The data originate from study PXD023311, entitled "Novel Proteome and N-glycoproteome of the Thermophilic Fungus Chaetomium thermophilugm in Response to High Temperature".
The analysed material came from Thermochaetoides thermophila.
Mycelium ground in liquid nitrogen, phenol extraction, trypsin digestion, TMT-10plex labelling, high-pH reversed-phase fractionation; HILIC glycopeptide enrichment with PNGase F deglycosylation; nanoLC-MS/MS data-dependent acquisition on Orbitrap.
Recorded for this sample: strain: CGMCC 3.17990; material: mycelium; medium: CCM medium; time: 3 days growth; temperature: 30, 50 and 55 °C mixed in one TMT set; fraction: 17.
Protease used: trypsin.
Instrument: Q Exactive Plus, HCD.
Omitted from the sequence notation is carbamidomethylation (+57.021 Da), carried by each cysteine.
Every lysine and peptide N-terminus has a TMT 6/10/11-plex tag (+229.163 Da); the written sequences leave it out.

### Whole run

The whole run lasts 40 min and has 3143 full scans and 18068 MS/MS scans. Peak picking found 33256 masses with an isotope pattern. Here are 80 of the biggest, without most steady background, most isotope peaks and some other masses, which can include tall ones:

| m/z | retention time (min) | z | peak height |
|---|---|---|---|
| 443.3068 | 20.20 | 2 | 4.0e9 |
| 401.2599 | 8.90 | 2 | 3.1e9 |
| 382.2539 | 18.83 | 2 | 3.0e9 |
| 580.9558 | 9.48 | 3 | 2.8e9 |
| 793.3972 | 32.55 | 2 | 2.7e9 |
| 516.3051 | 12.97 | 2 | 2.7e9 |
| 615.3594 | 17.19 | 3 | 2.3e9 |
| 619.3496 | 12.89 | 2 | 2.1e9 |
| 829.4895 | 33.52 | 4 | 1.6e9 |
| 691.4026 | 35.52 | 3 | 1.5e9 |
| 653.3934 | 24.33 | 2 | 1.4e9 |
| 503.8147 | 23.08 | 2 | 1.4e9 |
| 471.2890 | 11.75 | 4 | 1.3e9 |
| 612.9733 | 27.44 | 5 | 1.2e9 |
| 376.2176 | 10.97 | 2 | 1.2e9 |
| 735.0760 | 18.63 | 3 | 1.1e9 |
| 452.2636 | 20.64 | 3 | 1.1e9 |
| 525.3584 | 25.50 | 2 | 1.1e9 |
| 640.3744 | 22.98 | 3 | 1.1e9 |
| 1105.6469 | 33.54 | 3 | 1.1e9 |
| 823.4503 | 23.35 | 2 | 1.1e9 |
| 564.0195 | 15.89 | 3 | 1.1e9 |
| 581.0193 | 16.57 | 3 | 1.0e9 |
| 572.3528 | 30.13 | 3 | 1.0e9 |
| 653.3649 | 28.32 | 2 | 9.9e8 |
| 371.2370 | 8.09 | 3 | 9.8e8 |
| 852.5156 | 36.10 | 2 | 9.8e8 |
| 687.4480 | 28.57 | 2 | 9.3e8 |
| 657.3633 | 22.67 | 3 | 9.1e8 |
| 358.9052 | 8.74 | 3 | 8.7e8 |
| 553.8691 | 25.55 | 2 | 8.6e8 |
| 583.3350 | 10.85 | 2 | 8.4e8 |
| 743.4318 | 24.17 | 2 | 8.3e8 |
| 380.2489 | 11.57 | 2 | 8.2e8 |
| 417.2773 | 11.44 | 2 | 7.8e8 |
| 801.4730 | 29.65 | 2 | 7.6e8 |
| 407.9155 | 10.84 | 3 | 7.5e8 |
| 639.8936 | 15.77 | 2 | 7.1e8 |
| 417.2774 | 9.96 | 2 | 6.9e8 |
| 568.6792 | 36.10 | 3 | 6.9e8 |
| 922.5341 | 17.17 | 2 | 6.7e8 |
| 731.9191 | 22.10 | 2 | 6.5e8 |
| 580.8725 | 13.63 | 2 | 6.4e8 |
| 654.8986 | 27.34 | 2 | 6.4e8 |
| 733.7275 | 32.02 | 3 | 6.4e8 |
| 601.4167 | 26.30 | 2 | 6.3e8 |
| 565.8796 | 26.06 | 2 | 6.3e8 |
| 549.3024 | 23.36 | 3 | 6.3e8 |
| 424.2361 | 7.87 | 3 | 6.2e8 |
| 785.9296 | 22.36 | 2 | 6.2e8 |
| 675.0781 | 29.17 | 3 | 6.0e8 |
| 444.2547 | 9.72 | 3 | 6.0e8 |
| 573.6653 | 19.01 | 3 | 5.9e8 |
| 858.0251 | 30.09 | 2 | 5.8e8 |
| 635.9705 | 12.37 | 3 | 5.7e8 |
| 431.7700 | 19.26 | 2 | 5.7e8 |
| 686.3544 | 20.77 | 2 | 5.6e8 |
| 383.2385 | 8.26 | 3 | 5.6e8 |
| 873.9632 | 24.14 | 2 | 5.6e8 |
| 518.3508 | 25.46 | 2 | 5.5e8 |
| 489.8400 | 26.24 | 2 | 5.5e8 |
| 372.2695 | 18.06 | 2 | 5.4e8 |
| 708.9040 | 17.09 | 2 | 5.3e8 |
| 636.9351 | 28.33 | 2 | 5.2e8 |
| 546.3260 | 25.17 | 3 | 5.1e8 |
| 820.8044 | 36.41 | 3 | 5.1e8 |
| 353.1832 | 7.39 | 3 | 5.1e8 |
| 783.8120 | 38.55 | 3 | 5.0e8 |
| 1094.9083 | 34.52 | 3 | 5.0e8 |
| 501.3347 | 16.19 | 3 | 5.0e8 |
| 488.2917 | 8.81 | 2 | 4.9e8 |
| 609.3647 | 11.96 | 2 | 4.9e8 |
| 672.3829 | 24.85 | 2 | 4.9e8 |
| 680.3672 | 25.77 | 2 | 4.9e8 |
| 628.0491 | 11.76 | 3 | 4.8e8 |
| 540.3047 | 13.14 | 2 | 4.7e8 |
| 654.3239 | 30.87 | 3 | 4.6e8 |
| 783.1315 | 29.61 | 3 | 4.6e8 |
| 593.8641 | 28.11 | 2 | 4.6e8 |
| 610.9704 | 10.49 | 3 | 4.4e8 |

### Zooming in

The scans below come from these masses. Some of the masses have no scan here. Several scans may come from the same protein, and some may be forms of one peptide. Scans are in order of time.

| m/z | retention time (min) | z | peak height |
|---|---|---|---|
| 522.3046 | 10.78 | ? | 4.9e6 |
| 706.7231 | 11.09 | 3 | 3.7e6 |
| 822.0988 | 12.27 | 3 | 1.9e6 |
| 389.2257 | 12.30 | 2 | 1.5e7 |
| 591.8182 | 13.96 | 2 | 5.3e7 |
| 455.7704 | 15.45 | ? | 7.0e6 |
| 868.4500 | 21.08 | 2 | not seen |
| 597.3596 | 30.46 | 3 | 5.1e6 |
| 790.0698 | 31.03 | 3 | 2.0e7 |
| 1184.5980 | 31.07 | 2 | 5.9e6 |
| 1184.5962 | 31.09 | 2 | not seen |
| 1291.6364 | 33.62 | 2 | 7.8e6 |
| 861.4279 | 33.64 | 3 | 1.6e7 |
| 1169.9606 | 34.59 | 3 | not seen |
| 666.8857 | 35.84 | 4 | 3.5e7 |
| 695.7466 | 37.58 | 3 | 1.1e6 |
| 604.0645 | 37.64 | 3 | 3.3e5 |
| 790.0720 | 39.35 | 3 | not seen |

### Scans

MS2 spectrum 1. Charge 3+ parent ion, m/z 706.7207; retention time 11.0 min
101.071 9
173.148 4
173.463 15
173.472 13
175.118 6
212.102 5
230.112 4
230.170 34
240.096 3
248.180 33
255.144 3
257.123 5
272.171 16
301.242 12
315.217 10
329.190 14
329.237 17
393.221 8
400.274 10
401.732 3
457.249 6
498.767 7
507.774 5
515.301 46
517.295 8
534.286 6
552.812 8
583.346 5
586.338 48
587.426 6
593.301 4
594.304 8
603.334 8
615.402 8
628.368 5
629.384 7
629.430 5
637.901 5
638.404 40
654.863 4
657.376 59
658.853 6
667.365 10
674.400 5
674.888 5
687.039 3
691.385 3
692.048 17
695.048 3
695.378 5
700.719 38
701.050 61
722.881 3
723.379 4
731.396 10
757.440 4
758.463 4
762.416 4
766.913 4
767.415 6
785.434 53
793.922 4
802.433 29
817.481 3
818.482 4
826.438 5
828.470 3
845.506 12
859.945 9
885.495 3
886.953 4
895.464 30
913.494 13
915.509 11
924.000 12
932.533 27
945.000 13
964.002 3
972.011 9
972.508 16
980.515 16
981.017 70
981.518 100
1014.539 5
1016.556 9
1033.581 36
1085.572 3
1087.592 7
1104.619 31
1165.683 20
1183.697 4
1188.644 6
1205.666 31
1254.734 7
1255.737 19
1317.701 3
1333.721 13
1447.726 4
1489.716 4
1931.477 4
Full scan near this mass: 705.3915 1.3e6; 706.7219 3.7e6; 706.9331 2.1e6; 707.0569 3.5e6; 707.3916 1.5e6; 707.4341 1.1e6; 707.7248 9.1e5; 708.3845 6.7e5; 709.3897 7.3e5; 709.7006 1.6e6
Fragment matches: {"175.118": "y1+", "272.171": "y2+", "629.430": "y3+", "315.217": "y3++", "758.463": "y4+", "845.506": "y5+", "932.533": "y6+", "1033.581": "y7+", "517.295": "y7++", "1104.619": "y8+", "552.812": "y8++", "1205.666": "y9+", "603.334": "y9++", "1333.721": "y10+", "667.365": "y10++", "731.396": "y11++", "766.913": "y12++", "802.433": "y13++", "859.945": "y14++", "895.464": "y15++", "329.237": "b1+", "400.274": "b2+", "515.301": "b3+", "586.338": "b4+", "657.376": "b5+", "785.434": "b6+", "913.494": "b7+", "1014.539": "b8+", "1085.572": "b9+", "1489.716": "b13+", "924.000": "b14++", "255.144": "y2-NH3+", "828.470": "y5-NH3+", "915.509": "y6-NH3+", "1016.556": "y7-NH3+", "1087.592": "y8-NH3+", "1188.644": "y9-NH3+", "658.853": "y10-NH3++", "722.881": "y11-NH3++", "793.922": "y13-NH3++", "886.953": "y15-NH3++", "767.415": "b6-H2O+", "964.002": "b15-NH3++", "301.242": "a1+", "629.384": "a5+", "757.440": "a6+", "885.495": "a7+", "700.719": "precursor-H2O+++", "701.050": "precursor-NH3+++", "212.102": "internal QT-H2O", "230.112": "internal QT", "257.123": "internal QQ", "101.071": "immonium Q", "230.170": "cleaved tag", "723.379": "y11-NH3++ iso1"}
Candidate: VADAAQQTATSSEKPR, probability 99%

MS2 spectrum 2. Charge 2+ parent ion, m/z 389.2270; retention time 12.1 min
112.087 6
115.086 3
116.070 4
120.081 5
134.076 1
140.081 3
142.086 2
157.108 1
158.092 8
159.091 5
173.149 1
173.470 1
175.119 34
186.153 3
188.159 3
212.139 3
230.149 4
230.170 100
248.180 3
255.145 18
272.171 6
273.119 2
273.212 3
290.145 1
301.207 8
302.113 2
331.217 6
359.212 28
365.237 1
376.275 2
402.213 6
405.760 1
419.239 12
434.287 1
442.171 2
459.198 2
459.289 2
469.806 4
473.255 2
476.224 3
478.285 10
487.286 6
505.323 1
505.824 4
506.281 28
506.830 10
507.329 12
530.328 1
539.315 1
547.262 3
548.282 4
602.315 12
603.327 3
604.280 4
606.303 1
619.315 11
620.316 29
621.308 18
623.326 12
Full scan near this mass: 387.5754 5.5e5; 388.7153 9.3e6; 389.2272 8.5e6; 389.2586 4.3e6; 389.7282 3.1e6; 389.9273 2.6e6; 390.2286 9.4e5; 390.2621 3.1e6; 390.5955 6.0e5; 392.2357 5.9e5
Fragment matches: no ion series assigned
Candidate: no confident match

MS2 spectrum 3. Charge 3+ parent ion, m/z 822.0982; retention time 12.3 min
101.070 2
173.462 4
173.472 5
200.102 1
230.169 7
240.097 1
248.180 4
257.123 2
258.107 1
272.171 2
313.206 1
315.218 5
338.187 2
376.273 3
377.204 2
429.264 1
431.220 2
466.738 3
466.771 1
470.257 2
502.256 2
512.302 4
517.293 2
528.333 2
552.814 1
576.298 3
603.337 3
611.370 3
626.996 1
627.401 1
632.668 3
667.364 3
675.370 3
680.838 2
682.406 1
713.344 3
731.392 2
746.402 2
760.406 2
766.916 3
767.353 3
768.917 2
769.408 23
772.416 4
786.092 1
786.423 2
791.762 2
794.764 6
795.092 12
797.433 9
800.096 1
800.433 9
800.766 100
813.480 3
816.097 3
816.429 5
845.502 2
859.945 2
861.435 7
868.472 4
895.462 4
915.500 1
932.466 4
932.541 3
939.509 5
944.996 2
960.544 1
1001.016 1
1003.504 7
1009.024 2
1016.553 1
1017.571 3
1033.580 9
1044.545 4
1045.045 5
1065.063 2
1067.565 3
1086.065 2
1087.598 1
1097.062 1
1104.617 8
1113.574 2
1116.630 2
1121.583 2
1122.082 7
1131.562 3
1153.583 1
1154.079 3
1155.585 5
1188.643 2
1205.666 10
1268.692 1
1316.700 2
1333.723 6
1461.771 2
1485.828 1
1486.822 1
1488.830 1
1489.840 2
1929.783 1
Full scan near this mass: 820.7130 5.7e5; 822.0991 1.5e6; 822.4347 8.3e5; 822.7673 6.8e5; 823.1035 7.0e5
Against scan 1, this peptide measures about 346.13 Da heavier. Shared peaks include that scan's y9+, y9++, y10+, y10++, y11++, y12++, y14++ and y15++. Shifted by that mass: scan 1's b1+ to 675.370 (b4+ here), b2+ to 746.402 (b5+ here), b3+ to 861.435 (b6+ here), b4+ to 932.466 (b7+ here), b5+ to 1003.504 (b8+ here).
Fragment matches: {"272.171": "y2+", "315.218": "y3++", "845.502": "y5+", "932.541": "y6+", "466.771": "y6++", "1033.580": "y7+", "517.293": "y7++", "1104.617": "y8+", "552.814": "y8++", "1205.666": "y9+", "603.337": "y9++", "1333.723": "y10+", "667.364": "y10++", "1461.771": "y11+", "731.392": "y11++", "766.916": "y12++", "859.945": "y14++", "895.462": "y15++", "944.996": "y16++", "1009.024": "y17++", "1044.545": "y18++", "377.204": "b1+", "576.298": "b3+", "675.370": "b4+", "746.402": "b5+", "861.435": "b6+", "932.466": "b7+", "1003.504": "b8+", "1131.562": "b9+", "1097.062": "b17++", "915.500": "y6-NH3+", "1016.553": "y7-NH3+", "1087.598": "y8-NH3+", "1188.643": "y9-NH3+", "1316.700": "y10-NH3+", "512.302": "b3-CH4SO+", "611.370": "b4-CH4SO+", "682.406": "b5-CH4SO+", "797.433": "b6-CH4SO+", "868.472": "b7-CH4SO+", "939.509": "b8-CH4SO+", "1067.565": "b9-CH4SO+", "800.766": "precursor-CH4SO+++", "816.097": "precursor-H2O+++", "816.429": "precursor-NH3+++", "258.107": "internal ADA", "101.070": "immonium Q", "230.169": "cleaved tag", "1045.045": "y18++ iso1"}
Candidate: M(ox)AQVADAAQQTATSSEKPR, probability 99%

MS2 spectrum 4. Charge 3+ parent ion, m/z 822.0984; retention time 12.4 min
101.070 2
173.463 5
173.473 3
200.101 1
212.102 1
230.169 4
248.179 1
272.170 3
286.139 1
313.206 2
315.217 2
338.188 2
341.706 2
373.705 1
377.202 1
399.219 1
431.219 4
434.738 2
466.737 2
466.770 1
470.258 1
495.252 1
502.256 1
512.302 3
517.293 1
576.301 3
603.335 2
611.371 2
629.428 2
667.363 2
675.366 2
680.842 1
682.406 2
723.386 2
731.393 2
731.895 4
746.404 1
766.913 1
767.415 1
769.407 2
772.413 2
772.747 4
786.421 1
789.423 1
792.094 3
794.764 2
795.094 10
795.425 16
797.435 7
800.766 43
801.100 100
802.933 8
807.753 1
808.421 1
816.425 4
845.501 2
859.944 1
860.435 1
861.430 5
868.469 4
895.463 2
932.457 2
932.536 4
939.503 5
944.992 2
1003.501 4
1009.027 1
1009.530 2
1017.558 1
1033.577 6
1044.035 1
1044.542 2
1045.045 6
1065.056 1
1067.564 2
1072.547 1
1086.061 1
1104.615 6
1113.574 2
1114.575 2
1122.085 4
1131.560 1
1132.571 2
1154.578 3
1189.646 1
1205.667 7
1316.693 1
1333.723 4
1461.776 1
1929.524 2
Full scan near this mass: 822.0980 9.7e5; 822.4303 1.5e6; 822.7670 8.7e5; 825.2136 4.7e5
Same precursor as scan 3 and at about the same time. The peaks in common include scan 3's y11+, y11++, y12++, y14++, y15++, y16++, y17++ and y18++.
Fragment matches: {"272.170": "y2+", "629.428": "y3+", "315.217": "y3++", "845.501": "y5+", "932.536": "y6+", "466.770": "y6++", "1033.577": "y7+", "517.293": "y7++", "1104.615": "y8+", "1205.667": "y9+", "603.335": "y9++", "1333.723": "y10+", "667.363": "y10++", "1461.776": "y11+", "731.393": "y11++", "766.913": "y12++", "859.944": "y14++", "895.463": "y15++", "944.992": "y16++", "1009.027": "y17++", "1044.542": "y18++", "377.202": "b1+", "576.301": "b3+", "675.366": "b4+", "746.404": "b5+", "861.430": "b6+", "932.457": "b7+", "1003.501": "b8+", "1131.560": "b9+", "1316.693": "y10-NH3+", "512.302": "b3-CH4SO+", "611.371": "b4-CH4SO+", "682.406": "b5-CH4SO+", "797.435": "b6-CH4SO+", "868.469": "b7-CH4SO+", "939.503": "b8-CH4SO+", "1067.564": "b9-CH4SO+", "800.766": "precursor-CH4SO+++", "816.425": "precursor-NH3+++", "286.139": "internal VAD", "101.070": "immonium Q", "230.169": "cleaved tag", "767.415": "y12++ iso1", "801.100": "precursor-CH4SO+++ iso1", "1009.530": "y17++ iso1", "1132.571": "b9+ iso1"}
Candidate: M(ox)AQVADAAQQTATSSEKPR, probability 99%

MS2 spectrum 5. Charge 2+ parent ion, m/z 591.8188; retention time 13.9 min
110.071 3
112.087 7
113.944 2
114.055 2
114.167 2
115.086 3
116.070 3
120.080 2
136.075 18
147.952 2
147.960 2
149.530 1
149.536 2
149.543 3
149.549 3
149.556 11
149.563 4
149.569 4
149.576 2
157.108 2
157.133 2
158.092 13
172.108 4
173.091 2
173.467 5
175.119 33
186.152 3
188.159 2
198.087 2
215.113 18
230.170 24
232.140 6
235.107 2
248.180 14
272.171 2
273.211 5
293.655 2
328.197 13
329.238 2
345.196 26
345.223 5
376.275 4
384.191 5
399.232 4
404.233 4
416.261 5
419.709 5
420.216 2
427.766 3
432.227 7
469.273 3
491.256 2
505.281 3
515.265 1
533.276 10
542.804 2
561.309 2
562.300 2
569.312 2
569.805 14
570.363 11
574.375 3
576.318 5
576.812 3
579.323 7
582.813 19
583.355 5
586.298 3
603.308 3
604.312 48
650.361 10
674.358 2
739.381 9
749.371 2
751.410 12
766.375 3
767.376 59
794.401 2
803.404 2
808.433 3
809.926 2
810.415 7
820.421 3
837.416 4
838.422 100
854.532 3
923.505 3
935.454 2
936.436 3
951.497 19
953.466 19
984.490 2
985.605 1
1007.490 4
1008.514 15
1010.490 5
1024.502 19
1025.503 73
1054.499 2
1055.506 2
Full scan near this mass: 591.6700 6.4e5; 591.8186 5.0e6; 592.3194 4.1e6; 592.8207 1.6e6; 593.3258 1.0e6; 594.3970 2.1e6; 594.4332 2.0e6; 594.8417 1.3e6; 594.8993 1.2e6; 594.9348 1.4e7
Fragment matches: {"175.119": "y1+", "232.140": "y2+", "345.223": "y3+", "416.261": "y4+", "579.323": "y5+", "650.361": "y6+", "751.410": "y7+", "345.196": "b1+", "432.227": "b2+", "533.276": "b3+", "604.312": "b4+", "767.376": "b5+", "951.497": "b7+", "1008.514": "b8+", "157.108": "y1-H2O+", "158.092": "y1-NH3+", "215.113": "y2-NH3+", "328.197": "y3-NH3+", "399.232": "y4-NH3+", "562.300": "y5-NH3+", "515.265": "b3-H2O+", "586.298": "b4-H2O+", "749.371": "b5-H2O+", "404.233": "a2+", "505.281": "a3+", "576.318": "a4+", "739.381": "a5+", "923.505": "a7+", "582.813": "precursor-H2O++", "173.091": "internal TA", "235.107": "internal AY", "112.087": "immonium R-NH3", "136.075": "immonium Y", "230.170": "cleaved tag"}
Candidate: DSTAYALGR, probability 99%

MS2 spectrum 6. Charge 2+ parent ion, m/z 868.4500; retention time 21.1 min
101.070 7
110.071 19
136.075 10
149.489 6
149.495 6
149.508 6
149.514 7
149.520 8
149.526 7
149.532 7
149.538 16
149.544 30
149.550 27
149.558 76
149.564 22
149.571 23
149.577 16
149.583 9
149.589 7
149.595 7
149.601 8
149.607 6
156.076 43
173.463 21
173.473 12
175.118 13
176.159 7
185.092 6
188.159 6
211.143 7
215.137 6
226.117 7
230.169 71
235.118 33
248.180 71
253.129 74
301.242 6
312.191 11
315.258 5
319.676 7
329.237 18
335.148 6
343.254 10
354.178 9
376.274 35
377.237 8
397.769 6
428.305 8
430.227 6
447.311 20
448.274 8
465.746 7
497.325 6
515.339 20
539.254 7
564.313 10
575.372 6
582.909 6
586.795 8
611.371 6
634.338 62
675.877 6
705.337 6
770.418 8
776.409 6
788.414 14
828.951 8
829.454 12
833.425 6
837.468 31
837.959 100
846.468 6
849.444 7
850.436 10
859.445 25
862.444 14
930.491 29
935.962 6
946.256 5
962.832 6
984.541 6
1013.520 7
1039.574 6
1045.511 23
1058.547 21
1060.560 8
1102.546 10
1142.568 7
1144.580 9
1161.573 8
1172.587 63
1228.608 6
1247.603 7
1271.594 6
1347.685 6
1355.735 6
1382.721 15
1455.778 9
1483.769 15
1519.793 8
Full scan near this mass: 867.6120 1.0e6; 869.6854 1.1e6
Fragment matches: {"156.076": "y1+", "253.129": "y2+", "354.178": "y3+", "564.313": "y5+", "377.237": "b1+", "448.274": "b2+", "634.338": "b4+", "788.414": "b6+", "859.445": "b7+", "930.491": "b8+", "1058.547": "b9+", "1172.587": "b10+", "1382.721": "b12+", "1483.769": "b13+", "235.118": "y2-H2O+", "430.227": "y8-H2O++", "465.746": "y9-H2O++", "1271.594": "y13-NH3+", "1455.778": "a13+", "226.117": "internal PGA", "312.191": "internal PLT", "539.254": "internal PGAAQN", "101.070": "immonium Q", "110.071": "immonium H", "230.169": "cleaved tag"}
Candidate: FAGEPGAAQNPLTPH, probability 99%

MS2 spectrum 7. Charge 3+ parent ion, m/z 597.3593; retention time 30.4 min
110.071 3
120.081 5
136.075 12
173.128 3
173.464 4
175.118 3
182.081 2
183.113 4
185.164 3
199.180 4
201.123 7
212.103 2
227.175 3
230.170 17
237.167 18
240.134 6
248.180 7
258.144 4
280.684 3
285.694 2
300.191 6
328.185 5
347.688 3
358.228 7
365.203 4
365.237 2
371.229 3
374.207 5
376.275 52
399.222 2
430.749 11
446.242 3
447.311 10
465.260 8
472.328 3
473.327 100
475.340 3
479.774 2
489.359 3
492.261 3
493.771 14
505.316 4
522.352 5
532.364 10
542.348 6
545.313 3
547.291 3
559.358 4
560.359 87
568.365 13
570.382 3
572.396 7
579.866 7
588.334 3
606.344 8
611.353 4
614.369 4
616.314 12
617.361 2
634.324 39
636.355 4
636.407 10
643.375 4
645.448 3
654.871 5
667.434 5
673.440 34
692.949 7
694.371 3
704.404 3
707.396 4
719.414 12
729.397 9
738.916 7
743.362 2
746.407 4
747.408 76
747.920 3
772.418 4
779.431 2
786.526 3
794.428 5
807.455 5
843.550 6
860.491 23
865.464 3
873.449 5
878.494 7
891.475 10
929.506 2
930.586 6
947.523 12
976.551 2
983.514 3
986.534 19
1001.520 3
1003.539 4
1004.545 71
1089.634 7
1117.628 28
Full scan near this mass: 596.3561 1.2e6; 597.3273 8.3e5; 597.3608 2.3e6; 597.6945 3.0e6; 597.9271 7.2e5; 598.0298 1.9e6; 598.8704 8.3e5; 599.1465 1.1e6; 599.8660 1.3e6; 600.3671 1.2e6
Fragment matches: {"376.275": "y1+", "473.327": "y2+", "237.167": "y2++", "560.359": "y3+", "280.684": "y3++", "673.440": "y4+", "786.526": "y5+", "843.550": "y6+", "930.586": "y7+", "446.242": "b2+", "547.291": "b3+", "634.324": "b4+", "747.408": "b5+", "860.491": "b6+", "947.523": "b7+", "1004.545": "b8+", "1117.628": "b9+", "542.348": "y3-H2O+", "616.314": "b4-H2O+", "729.397": "b5-H2O+", "929.506": "b7-H2O+", "986.534": "b8-H2O+", "719.414": "a5+", "976.551": "a8+", "1089.634": "a9+", "173.128": "internal SI-CO", "183.113": "internal SI-H2O", "199.180": "internal IL-CO", "201.123": "internal SI", "227.175": "internal IL", "240.134": "internal LSG-H2O", "258.144": "internal LSG", "371.229": "internal ILSG", "230.170": "cleaved tag"}
Candidate: ESTSILSGLISPK, probability 99%

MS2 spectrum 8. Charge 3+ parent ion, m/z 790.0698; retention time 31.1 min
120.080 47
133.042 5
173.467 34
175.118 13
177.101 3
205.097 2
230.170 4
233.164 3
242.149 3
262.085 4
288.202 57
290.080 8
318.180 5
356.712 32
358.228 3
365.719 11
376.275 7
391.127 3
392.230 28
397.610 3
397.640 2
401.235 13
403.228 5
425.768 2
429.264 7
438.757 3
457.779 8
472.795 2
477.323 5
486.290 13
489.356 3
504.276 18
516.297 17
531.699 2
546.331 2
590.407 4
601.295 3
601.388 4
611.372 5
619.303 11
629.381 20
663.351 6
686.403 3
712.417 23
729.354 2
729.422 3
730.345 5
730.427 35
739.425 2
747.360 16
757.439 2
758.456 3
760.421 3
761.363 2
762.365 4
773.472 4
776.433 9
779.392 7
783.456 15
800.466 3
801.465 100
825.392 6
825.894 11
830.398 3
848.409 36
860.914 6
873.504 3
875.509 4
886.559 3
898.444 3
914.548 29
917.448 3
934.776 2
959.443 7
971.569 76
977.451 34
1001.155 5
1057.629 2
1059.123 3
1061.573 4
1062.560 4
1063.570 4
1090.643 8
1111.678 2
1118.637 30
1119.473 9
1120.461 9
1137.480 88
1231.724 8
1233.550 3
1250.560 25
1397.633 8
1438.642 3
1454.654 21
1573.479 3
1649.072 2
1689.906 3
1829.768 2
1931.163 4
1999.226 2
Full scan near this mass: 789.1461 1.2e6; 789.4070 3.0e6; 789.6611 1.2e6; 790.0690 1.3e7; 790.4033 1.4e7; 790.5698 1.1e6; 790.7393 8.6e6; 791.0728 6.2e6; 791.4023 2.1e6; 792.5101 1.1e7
Fragment matches: {"175.118": "y1+", "288.202": "y2+", "403.228": "y3+", "504.276": "y4+", "619.303": "y5+", "747.360": "y6+", "848.409": "y7+", "977.451": "y8+", "1137.480": "y9+", "1250.560": "y10+", "1397.633": "y11+", "1454.654": "y12+", "358.228": "b1+", "429.264": "b2+", "516.297": "b3+", "629.381": "b4+", "730.427": "b5+", "801.465": "b6+", "914.548": "b7+", "971.569": "b8+", "1118.637": "b9+", "1231.724": "b10+", "601.295": "y5-H2O+", "729.354": "y6-H2O+", "830.398": "y7-H2O+", "959.443": "y8-H2O+", "1119.473": "y9-H2O+", "1120.461": "y9-NH3+", "611.372": "b4-H2O+", "712.417": "b5-H2O+", "783.456": "b6-H2O+", "601.388": "a4+", "773.472": "a6+", "886.559": "a7+", "1090.643": "a9+", "177.101": "internal GF-CO", "205.097": "internal GF", "242.149": "internal AIG", "262.085": "internal CE-CO", "290.080": "internal CE", "318.180": "internal IGF", "391.127": "internal CET", "120.080": "immonium F", "133.042": "immonium C(cam)", "230.170": "cleaved tag"}
Candidate: QASLTAIGFICETQDTDLR, probability 99%

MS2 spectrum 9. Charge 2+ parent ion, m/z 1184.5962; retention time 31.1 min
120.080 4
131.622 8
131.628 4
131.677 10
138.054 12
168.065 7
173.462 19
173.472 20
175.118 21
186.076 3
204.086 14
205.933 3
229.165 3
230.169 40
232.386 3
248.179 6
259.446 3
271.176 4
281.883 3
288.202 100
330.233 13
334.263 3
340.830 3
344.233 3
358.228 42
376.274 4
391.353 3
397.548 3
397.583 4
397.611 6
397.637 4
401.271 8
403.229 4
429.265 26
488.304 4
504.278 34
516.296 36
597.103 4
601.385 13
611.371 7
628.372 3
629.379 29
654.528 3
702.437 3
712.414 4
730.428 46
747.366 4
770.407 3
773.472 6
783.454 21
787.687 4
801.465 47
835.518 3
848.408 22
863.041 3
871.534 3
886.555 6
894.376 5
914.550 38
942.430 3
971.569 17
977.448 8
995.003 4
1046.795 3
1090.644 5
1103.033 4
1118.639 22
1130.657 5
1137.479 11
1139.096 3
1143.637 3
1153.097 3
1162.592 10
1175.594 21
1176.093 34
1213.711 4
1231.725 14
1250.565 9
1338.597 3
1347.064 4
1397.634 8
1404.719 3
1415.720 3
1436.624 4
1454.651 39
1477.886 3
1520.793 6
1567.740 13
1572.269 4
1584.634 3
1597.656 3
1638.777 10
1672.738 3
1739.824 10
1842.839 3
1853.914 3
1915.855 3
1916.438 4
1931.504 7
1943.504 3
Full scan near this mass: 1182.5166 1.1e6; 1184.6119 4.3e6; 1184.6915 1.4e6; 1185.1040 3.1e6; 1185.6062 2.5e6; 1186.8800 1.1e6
The same neutral mass as scan 8, at another charge and at about the same time. Recurring here: scan 8's y4+, y6+, y7+, y8+, y9+, y10+, y11+ and y12+.
Fragment matches: {"175.118": "y1+", "288.202": "y2+", "403.229": "y3+", "504.278": "y4+", "747.366": "y6+", "848.408": "y7+", "977.448": "y8+", "1137.479": "y9+", "1250.565": "y10+", "1397.634": "y11+", "1454.651": "y12+", "1567.740": "y13+", "1638.777": "y14+", "1739.824": "y15+", "358.228": "b1+", "429.265": "b2+", "516.296": "b3+", "629.379": "b4+", "730.428": "b5+", "801.465": "b6+", "914.550": "b7+", "971.569": "b8+", "1118.639": "b9+", "1231.725": "b10+", "1520.793": "b12+", "271.176": "y2-NH3+", "611.371": "b4-H2O+", "712.414": "b5-H2O+", "783.454": "b6-H2O+", "1213.711": "b10-H2O+", "330.233": "a1+", "401.271": "a2+", "488.304": "a3+", "601.385": "a4+", "702.437": "a5+", "773.472": "a6+", "886.555": "a7+", "1090.644": "a9+", "1175.594": "precursor-H2O++", "1176.093": "precursor-NH3++", "120.080": "immonium F", "230.169": "cleaved tag"}
Candidate: QASLTAIGFICETQDTDLR, probability 99%

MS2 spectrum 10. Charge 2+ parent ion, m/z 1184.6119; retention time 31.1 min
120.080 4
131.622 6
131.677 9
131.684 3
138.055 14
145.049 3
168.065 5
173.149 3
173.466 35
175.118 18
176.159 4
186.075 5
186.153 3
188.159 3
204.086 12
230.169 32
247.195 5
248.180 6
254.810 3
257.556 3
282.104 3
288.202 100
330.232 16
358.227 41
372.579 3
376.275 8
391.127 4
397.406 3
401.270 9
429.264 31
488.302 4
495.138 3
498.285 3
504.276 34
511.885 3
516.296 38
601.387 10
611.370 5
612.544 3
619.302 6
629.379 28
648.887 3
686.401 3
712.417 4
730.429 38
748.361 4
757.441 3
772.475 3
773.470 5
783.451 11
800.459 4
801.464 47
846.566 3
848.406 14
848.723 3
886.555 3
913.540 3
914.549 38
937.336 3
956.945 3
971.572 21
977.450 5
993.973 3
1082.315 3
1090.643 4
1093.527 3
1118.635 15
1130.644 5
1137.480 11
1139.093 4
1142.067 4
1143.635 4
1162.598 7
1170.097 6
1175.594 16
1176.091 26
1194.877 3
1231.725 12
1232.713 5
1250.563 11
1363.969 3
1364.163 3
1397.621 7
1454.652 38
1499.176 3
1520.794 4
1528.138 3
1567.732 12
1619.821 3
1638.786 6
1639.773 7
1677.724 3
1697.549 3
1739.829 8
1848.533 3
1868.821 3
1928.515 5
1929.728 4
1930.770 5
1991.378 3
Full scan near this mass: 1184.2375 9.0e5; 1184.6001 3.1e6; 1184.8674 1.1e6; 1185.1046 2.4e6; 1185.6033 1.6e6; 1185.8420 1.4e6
The same neutral mass as scan 8, at another charge and at about the same time. The peaks in common include that scan's y4+, y5+, y7+, y8+, y9+, y10+, y11+ and y12+.
Fragment matches: {"175.118": "y1+", "288.202": "y2+", "504.276": "y4+", "619.302": "y5+", "848.406": "y7+", "977.450": "y8+", "1137.480": "y9+", "1250.563": "y10+", "1397.621": "y11+", "1454.652": "y12+", "1567.732": "y13+", "1638.786": "y14+", "1739.829": "y15+", "358.227": "b1+", "429.264": "b2+", "516.296": "b3+", "629.379": "b4+", "730.429": "b5+", "801.464": "b6+", "914.549": "b7+", "971.572": "b8+", "1118.635": "b9+", "1231.725": "b10+", "1520.794": "b12+", "498.285": "b3-H2O+", "611.370": "b4-H2O+", "712.417": "b5-H2O+", "783.451": "b6-H2O+", "330.232": "a1+", "401.270": "a2+", "488.302": "a3+", "601.387": "a4+", "773.470": "a6+", "886.555": "a7+", "1090.643": "a9+", "1175.594": "precursor-H2O++", "1176.091": "precursor-NH3++", "391.127": "internal CET", "120.080": "immonium F", "230.169": "cleaved tag"}
Candidate: QASLTAIGFICETQDTDLR, probability 90%

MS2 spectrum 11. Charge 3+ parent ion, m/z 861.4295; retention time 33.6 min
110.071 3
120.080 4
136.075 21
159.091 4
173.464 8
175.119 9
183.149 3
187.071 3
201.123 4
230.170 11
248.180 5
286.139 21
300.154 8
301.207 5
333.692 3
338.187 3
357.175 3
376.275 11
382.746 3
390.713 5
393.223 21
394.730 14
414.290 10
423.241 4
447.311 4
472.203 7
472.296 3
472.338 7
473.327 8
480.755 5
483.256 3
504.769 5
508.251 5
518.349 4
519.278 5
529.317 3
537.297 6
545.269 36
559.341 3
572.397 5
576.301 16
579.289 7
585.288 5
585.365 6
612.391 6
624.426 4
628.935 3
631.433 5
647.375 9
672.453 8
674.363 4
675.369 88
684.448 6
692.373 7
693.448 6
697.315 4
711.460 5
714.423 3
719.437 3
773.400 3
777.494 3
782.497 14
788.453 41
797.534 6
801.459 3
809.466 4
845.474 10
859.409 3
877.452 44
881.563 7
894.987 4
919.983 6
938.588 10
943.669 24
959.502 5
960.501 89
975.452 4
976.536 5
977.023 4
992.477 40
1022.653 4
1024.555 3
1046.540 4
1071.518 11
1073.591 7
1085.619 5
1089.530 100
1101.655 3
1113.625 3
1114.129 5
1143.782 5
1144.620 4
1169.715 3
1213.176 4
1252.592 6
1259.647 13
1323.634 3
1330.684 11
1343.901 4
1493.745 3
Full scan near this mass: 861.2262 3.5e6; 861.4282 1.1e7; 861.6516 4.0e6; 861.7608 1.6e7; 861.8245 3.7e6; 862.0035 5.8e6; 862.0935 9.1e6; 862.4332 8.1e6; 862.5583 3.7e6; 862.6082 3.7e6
Fragment matches: {"175.119": "y1+", "393.223": "y3+", "508.251": "y4+", "579.289": "y5+", "692.373": "y6+", "877.452": "y8+", "992.477": "y9+", "1089.530": "y10+", "545.269": "y10++", "1252.592": "y11+", "1323.634": "y12+", "301.207": "b1+", "519.278": "b3+", "576.301": "b4+", "675.369": "b5+", "788.453": "b6+", "845.474": "b7+", "960.501": "b8+", "1073.591": "b9+", "1144.620": "b10+", "1259.647": "b11+", "1330.684": "b12+", "1493.745": "b13+", "674.363": "y6-H2O+", "975.452": "y9-NH3+", "1071.518": "y10-H2O+", "647.375": "a5+", "187.071": "internal AD", "286.139": "internal IGD", "300.154": "internal DLA", "357.175": "internal GDLA", "120.080": "immonium F", "136.075": "immonium Y", "230.170": "cleaved tag"}
Candidate: ASMGVIGDLADAYPN(deam)GQLADAFR, probability 99%

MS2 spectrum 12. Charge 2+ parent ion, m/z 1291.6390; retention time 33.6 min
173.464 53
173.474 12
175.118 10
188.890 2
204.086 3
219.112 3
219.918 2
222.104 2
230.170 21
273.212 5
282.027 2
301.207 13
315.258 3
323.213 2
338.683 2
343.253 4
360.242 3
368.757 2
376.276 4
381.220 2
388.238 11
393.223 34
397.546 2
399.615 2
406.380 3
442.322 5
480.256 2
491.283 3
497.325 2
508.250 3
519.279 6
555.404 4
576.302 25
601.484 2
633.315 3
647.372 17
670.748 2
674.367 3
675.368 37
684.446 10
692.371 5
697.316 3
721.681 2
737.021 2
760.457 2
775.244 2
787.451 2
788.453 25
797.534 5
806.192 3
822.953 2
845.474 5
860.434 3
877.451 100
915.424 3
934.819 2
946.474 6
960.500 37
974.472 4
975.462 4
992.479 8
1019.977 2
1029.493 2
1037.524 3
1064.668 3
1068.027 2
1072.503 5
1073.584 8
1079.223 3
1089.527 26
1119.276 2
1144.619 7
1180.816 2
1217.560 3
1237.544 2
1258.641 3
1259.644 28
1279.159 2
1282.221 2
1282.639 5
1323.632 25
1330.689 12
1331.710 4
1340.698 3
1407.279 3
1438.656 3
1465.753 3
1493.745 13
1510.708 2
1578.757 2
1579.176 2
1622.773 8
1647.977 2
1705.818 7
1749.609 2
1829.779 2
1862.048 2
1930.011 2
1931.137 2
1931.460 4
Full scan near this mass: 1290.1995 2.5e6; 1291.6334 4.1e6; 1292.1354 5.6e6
The same neutral mass as scan 11, in a different charge state and at about the same time. Shared peaks include that scan's y1+, y3+, y4+, y6+, y8+, y9+, y10+ and y12+.
Fragment matches: {"175.118": "y1+", "393.223": "y3+", "508.250": "y4+", "692.371": "y6+", "877.451": "y8+", "992.479": "y9+", "1089.527": "y10+", "1323.632": "y12+", "1438.656": "y13+", "1622.773": "y15+", "301.207": "b1+", "388.238": "b2+", "519.279": "b3+", "576.302": "b4+", "675.368": "b5+", "788.453": "b6+", "845.474": "b7+", "960.500": "b8+", "1073.584": "b9+", "1144.619": "b10+", "1259.644": "b11+", "1330.689": "b12+", "1493.745": "b13+", "1705.818": "b15+", "974.472": "y9-H2O+", "1072.503": "y10-NH3+", "273.212": "a1+", "360.242": "a2+", "491.283": "a3+", "647.372": "a5+", "760.457": "a6+", "1465.753": "a13+", "1282.639": "precursor-H2O++", "219.112": "internal AF", "230.170": "cleaved tag"}
Candidate: ASMGVIGDLADAYPN(deam)GQLADAFR, probability 99%

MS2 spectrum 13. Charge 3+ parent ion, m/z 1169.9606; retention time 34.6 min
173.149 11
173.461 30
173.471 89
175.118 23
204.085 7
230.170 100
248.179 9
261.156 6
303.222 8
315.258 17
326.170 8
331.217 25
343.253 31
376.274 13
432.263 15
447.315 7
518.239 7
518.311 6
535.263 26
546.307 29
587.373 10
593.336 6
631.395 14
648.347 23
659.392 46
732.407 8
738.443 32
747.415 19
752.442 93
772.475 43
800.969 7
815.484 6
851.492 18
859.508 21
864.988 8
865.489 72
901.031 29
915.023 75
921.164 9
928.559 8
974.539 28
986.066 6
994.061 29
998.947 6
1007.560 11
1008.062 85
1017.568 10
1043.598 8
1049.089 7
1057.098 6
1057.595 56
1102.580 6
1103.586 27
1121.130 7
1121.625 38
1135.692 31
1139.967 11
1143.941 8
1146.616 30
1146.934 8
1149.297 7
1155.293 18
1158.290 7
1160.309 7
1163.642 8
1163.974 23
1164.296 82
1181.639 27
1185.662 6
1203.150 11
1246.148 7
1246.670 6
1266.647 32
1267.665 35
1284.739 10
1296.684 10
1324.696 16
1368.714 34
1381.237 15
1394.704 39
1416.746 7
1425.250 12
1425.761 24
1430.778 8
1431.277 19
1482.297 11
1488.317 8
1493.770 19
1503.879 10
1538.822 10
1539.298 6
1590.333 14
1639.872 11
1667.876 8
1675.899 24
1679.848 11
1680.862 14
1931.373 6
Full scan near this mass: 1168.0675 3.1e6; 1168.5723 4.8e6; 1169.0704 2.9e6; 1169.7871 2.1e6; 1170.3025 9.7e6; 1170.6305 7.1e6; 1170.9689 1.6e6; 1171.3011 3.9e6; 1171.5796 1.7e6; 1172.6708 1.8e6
Fragment matches: {"175.118": "y1+", "535.263": "y4+", "648.347": "y5+", "747.415": "y6+", "974.539": "y8+", "1103.586": "y9+", "1266.647": "y10+", "1394.704": "y11+", "1493.770": "y12+", "1679.848": "y13+", "1181.639": "y17++", "1246.148": "y18++", "1296.684": "y19++", "1368.714": "y21++", "1425.250": "y22++", "1538.822": "y24++", "331.217": "b1+", "432.263": "b2+", "546.307": "b3+", "659.392": "b4+", "772.475": "b5+", "859.508": "b6+", "1017.568": "b8+", "1146.616": "b9+", "1503.879": "b10+", "752.442": "b10++", "800.969": "b11++", "865.489": "b12++", "915.023": "b13++", "1008.062": "b14++", "1057.595": "b15++", "1121.625": "b16++", "1203.150": "b17++", "1267.665": "b18++", "1324.696": "b19++", "1381.237": "b20++", "1430.778": "b21++", "518.239": "y4-NH3+", "1416.746": "y22-NH3++", "1049.089": "b15-NH3++", "303.222": "a1+", "518.311": "a3+", "631.395": "a4+", "1163.974": "precursor-H2O+++", "1164.296": "precursor-NH3+++", "326.170": "internal PEV", "230.170": "cleaved tag", "1425.761": "y22++ iso1", "1431.277": "b21++ iso1", "1680.862": "y13+ iso1"}
Candidate: TTNLLSGTEKPEVWVQYENLVISCLR, probability 99%

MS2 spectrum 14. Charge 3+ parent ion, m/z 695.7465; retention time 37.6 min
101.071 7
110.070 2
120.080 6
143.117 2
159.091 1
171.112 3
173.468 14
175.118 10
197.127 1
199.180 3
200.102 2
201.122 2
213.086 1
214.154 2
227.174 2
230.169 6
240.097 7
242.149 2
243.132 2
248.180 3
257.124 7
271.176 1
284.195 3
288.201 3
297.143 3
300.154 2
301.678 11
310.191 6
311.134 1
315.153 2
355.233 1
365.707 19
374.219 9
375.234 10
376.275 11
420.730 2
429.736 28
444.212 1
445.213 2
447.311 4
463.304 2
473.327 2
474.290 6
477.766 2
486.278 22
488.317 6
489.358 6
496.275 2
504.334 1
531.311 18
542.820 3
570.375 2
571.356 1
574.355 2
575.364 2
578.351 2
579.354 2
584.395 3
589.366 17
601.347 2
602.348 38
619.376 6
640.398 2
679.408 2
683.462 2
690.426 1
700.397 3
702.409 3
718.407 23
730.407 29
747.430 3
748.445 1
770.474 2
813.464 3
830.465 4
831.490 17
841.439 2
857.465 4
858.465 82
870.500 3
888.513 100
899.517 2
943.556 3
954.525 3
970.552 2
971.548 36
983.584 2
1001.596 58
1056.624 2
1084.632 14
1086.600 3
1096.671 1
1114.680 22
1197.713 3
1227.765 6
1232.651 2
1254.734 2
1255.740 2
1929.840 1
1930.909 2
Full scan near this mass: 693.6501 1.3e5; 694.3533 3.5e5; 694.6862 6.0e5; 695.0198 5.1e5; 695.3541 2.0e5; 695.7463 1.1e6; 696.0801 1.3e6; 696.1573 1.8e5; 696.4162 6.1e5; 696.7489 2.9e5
Fragment matches: {"175.118": "y1+", "288.201": "y2+", "375.234": "y3+", "488.317": "y4+", "589.366": "y5+", "718.407": "y6+", "831.490": "y7+", "888.513": "y8+", "1001.596": "y9+", "1114.680": "y10+", "1227.765": "y11+", "474.290": "b2+", "531.311": "b3+", "602.348": "b4+", "730.407": "b5+", "858.465": "b6+", "971.548": "b7+", "1084.632": "b8+", "1197.713": "b9+", "1254.734": "b10+", "271.176": "y2-NH3+", "571.356": "y5-H2O+", "700.397": "y6-H2O+", "870.500": "y8-H2O+", "983.584": "y9-H2O+", "1096.671": "y10-H2O+", "841.439": "b6-NH3+", "954.525": "b7-NH3+", "574.355": "a4+", "702.409": "a5+", "830.465": "a6+", "943.556": "a7+", "143.117": "internal LG-CO", "171.112": "internal LG", "199.180": "internal LL-CO", "200.102": "internal AQ", "201.122": "internal LS", "214.154": "internal QL-CO", "227.174": "internal LL", "242.149": "internal QL", "243.132": "internal LE", "257.124": "internal QQ", "284.195": "internal LLG", "300.154": "internal GLE", "355.233": "internal QLL", "101.071": "immonium Q", "120.080": "immonium F", "230.169": "cleaved tag", "1255.740": "b10+ iso1"}
Candidate: PFGAQQLLLGLETLSLR, probability 99%

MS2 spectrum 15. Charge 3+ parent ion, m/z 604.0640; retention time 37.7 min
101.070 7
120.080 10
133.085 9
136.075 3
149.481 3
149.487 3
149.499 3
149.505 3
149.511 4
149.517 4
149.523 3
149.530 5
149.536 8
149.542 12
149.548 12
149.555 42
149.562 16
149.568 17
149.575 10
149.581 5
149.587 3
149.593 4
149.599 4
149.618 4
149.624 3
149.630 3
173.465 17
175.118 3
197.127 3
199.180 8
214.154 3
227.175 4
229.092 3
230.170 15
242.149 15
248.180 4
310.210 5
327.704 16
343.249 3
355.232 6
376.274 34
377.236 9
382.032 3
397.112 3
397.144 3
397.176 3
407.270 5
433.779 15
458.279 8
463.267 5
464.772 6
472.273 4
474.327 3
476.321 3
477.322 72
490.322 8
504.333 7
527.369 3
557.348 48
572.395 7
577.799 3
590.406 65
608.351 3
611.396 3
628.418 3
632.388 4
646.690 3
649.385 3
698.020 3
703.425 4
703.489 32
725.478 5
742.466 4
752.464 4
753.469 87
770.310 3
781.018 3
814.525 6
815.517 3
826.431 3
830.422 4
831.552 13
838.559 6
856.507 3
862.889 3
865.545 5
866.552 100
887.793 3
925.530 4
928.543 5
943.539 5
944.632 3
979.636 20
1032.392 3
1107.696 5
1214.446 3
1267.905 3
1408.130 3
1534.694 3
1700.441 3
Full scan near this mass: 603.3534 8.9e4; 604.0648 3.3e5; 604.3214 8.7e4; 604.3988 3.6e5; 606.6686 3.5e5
Fragment matches: {"376.274": "y1+", "477.322": "y2+", "590.406": "y3+", "703.489": "y4+", "831.552": "y5+", "944.632": "y6+", "458.279": "b2+", "557.348": "b3+", "753.469": "b5+", "866.552": "b6+", "979.636": "b7+", "1107.696": "b8+", "572.395": "y3-H2O+", "814.525": "y5-NH3+", "407.270": "y5-H2O++", "725.478": "a5+", "838.559": "a6+", "197.127": "internal VP", "199.180": "internal LL-CO", "214.154": "internal LQ-CO", "227.175": "internal LL", "242.149": "internal LQ", "310.210": "internal PVL", "355.232": "internal LLQ", "101.070": "immonium Q", "230.170": "cleaved tag"}
Candidate: EVVPVLLQLLTK, probability 99%

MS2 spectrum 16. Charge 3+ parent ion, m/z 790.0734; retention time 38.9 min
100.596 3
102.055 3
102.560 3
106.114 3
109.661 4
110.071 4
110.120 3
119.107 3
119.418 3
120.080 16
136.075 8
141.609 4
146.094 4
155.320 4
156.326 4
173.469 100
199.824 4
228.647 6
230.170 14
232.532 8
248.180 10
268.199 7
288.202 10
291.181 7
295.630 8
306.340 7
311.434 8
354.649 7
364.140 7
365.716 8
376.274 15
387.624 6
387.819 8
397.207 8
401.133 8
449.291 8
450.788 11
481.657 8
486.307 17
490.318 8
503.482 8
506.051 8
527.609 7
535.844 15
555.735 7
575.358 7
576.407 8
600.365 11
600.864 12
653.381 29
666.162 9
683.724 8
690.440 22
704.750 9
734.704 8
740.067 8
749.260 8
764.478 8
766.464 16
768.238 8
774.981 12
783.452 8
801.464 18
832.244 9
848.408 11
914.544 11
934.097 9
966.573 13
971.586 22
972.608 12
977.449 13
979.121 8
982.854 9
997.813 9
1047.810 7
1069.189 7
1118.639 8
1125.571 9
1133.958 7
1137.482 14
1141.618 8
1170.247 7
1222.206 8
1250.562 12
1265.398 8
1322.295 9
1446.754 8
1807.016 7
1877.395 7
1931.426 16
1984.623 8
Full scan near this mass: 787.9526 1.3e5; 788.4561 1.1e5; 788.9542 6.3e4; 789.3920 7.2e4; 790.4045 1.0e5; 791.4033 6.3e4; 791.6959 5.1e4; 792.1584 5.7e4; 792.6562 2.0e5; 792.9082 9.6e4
The same precursor as scan 8, but 8 min later. The peaks in common include that scan's b6+, b7+, b9+, y2+, y7+, y8+, y9+ and y10+.
Fragment matches: {"288.202": "y2+", "848.408": "y7+", "977.449": "y8+", "1137.482": "y9+", "1250.562": "y10+", "801.464": "b6+", "914.544": "b7+", "1118.639": "b9+", "783.452": "b6-H2O+", "102.055": "immonium E", "120.080": "immonium F", "230.170": "cleaved tag"}
Candidate: QASLTAIGFICETQDTDLR, probability 90%

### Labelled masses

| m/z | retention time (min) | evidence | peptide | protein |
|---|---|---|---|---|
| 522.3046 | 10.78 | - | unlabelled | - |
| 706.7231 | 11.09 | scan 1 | VADAAQQTATSSEKPR | Succinate dehydrogenase [ubiquinone] iron-sulfur subunit, mitochondrial (G0SBU7) |
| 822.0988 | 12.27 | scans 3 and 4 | M(ox)AQVADAAQQTATSSEKPR | Succinate dehydrogenase [ubiquinone] iron-sulfur subunit, mitochondrial (G0SBU7) |
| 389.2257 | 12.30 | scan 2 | unlabelled | - |
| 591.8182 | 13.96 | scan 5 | DSTAYALGR | Importin-95 (G0S143) |
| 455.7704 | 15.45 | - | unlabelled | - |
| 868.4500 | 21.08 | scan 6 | FAGEPGAAQNPLTPH | Importin-95 (G0S143) |
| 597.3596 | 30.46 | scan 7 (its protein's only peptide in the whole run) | ESTSILSGLISPK | CDP-diacylglycerol--glycerol-3-phosphate 3-phosphatidyltransferase (G0S776) (rests on one peptide) |
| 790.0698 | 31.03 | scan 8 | QASLTAIGFICETQDTDLR | Importin-95 (G0S143) |
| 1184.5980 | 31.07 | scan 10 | QASLTAIGFICETQDTDLR | Importin-95 (G0S143) |
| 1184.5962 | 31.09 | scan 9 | QASLTAIGFICETQDTDLR | Importin-95 (G0S143) |
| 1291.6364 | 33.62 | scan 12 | ASMGVIGDLADAYPN(deam)GQLADAFR | Importin-95 (G0S143) |
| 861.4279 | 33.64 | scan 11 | ASMGVIGDLADAYPN(deam)GQLADAFR | Importin-95 (G0S143) |
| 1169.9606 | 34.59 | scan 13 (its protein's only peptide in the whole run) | TTNLLSGTEKPEVWVQYENLVISCLR | ER membrane protein complex subunit 2 (G0SGK9) (rests on one peptide) |
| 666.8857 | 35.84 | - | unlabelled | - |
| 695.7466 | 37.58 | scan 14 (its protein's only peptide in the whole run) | PFGAQQLLLGLETLSLR | O-acetylhomoserine aminocarboxypropyltransferase (G0S034) (rests on one peptide) |
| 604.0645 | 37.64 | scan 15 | EVVPVLLQLLTK | Importin-95 (G0S143) |
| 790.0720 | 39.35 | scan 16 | QASLTAIGFICETQDTDLR | Importin-95 (G0S143) |

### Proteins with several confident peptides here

- Scans 1, 3 and 4: 2 peptides of Succinate dehydrogenase [ubiquinone] iron-sulfur subunit, mitochondrial (CTHT_0054850, G0SBU7, Chaetomium thermophilum). These scans cover residues 36-54 of its 287 residues.
- Scans 5, 6, 8, 9, 10, 11, 12, 15 and 16: 5 peptides of Importin-95 (CTHT_0012280, G0S143, Chaetomium thermophilum). These scans cover residues 152-170, 326-337, 431-439, 486-500 and 809-831 of its 877 residues.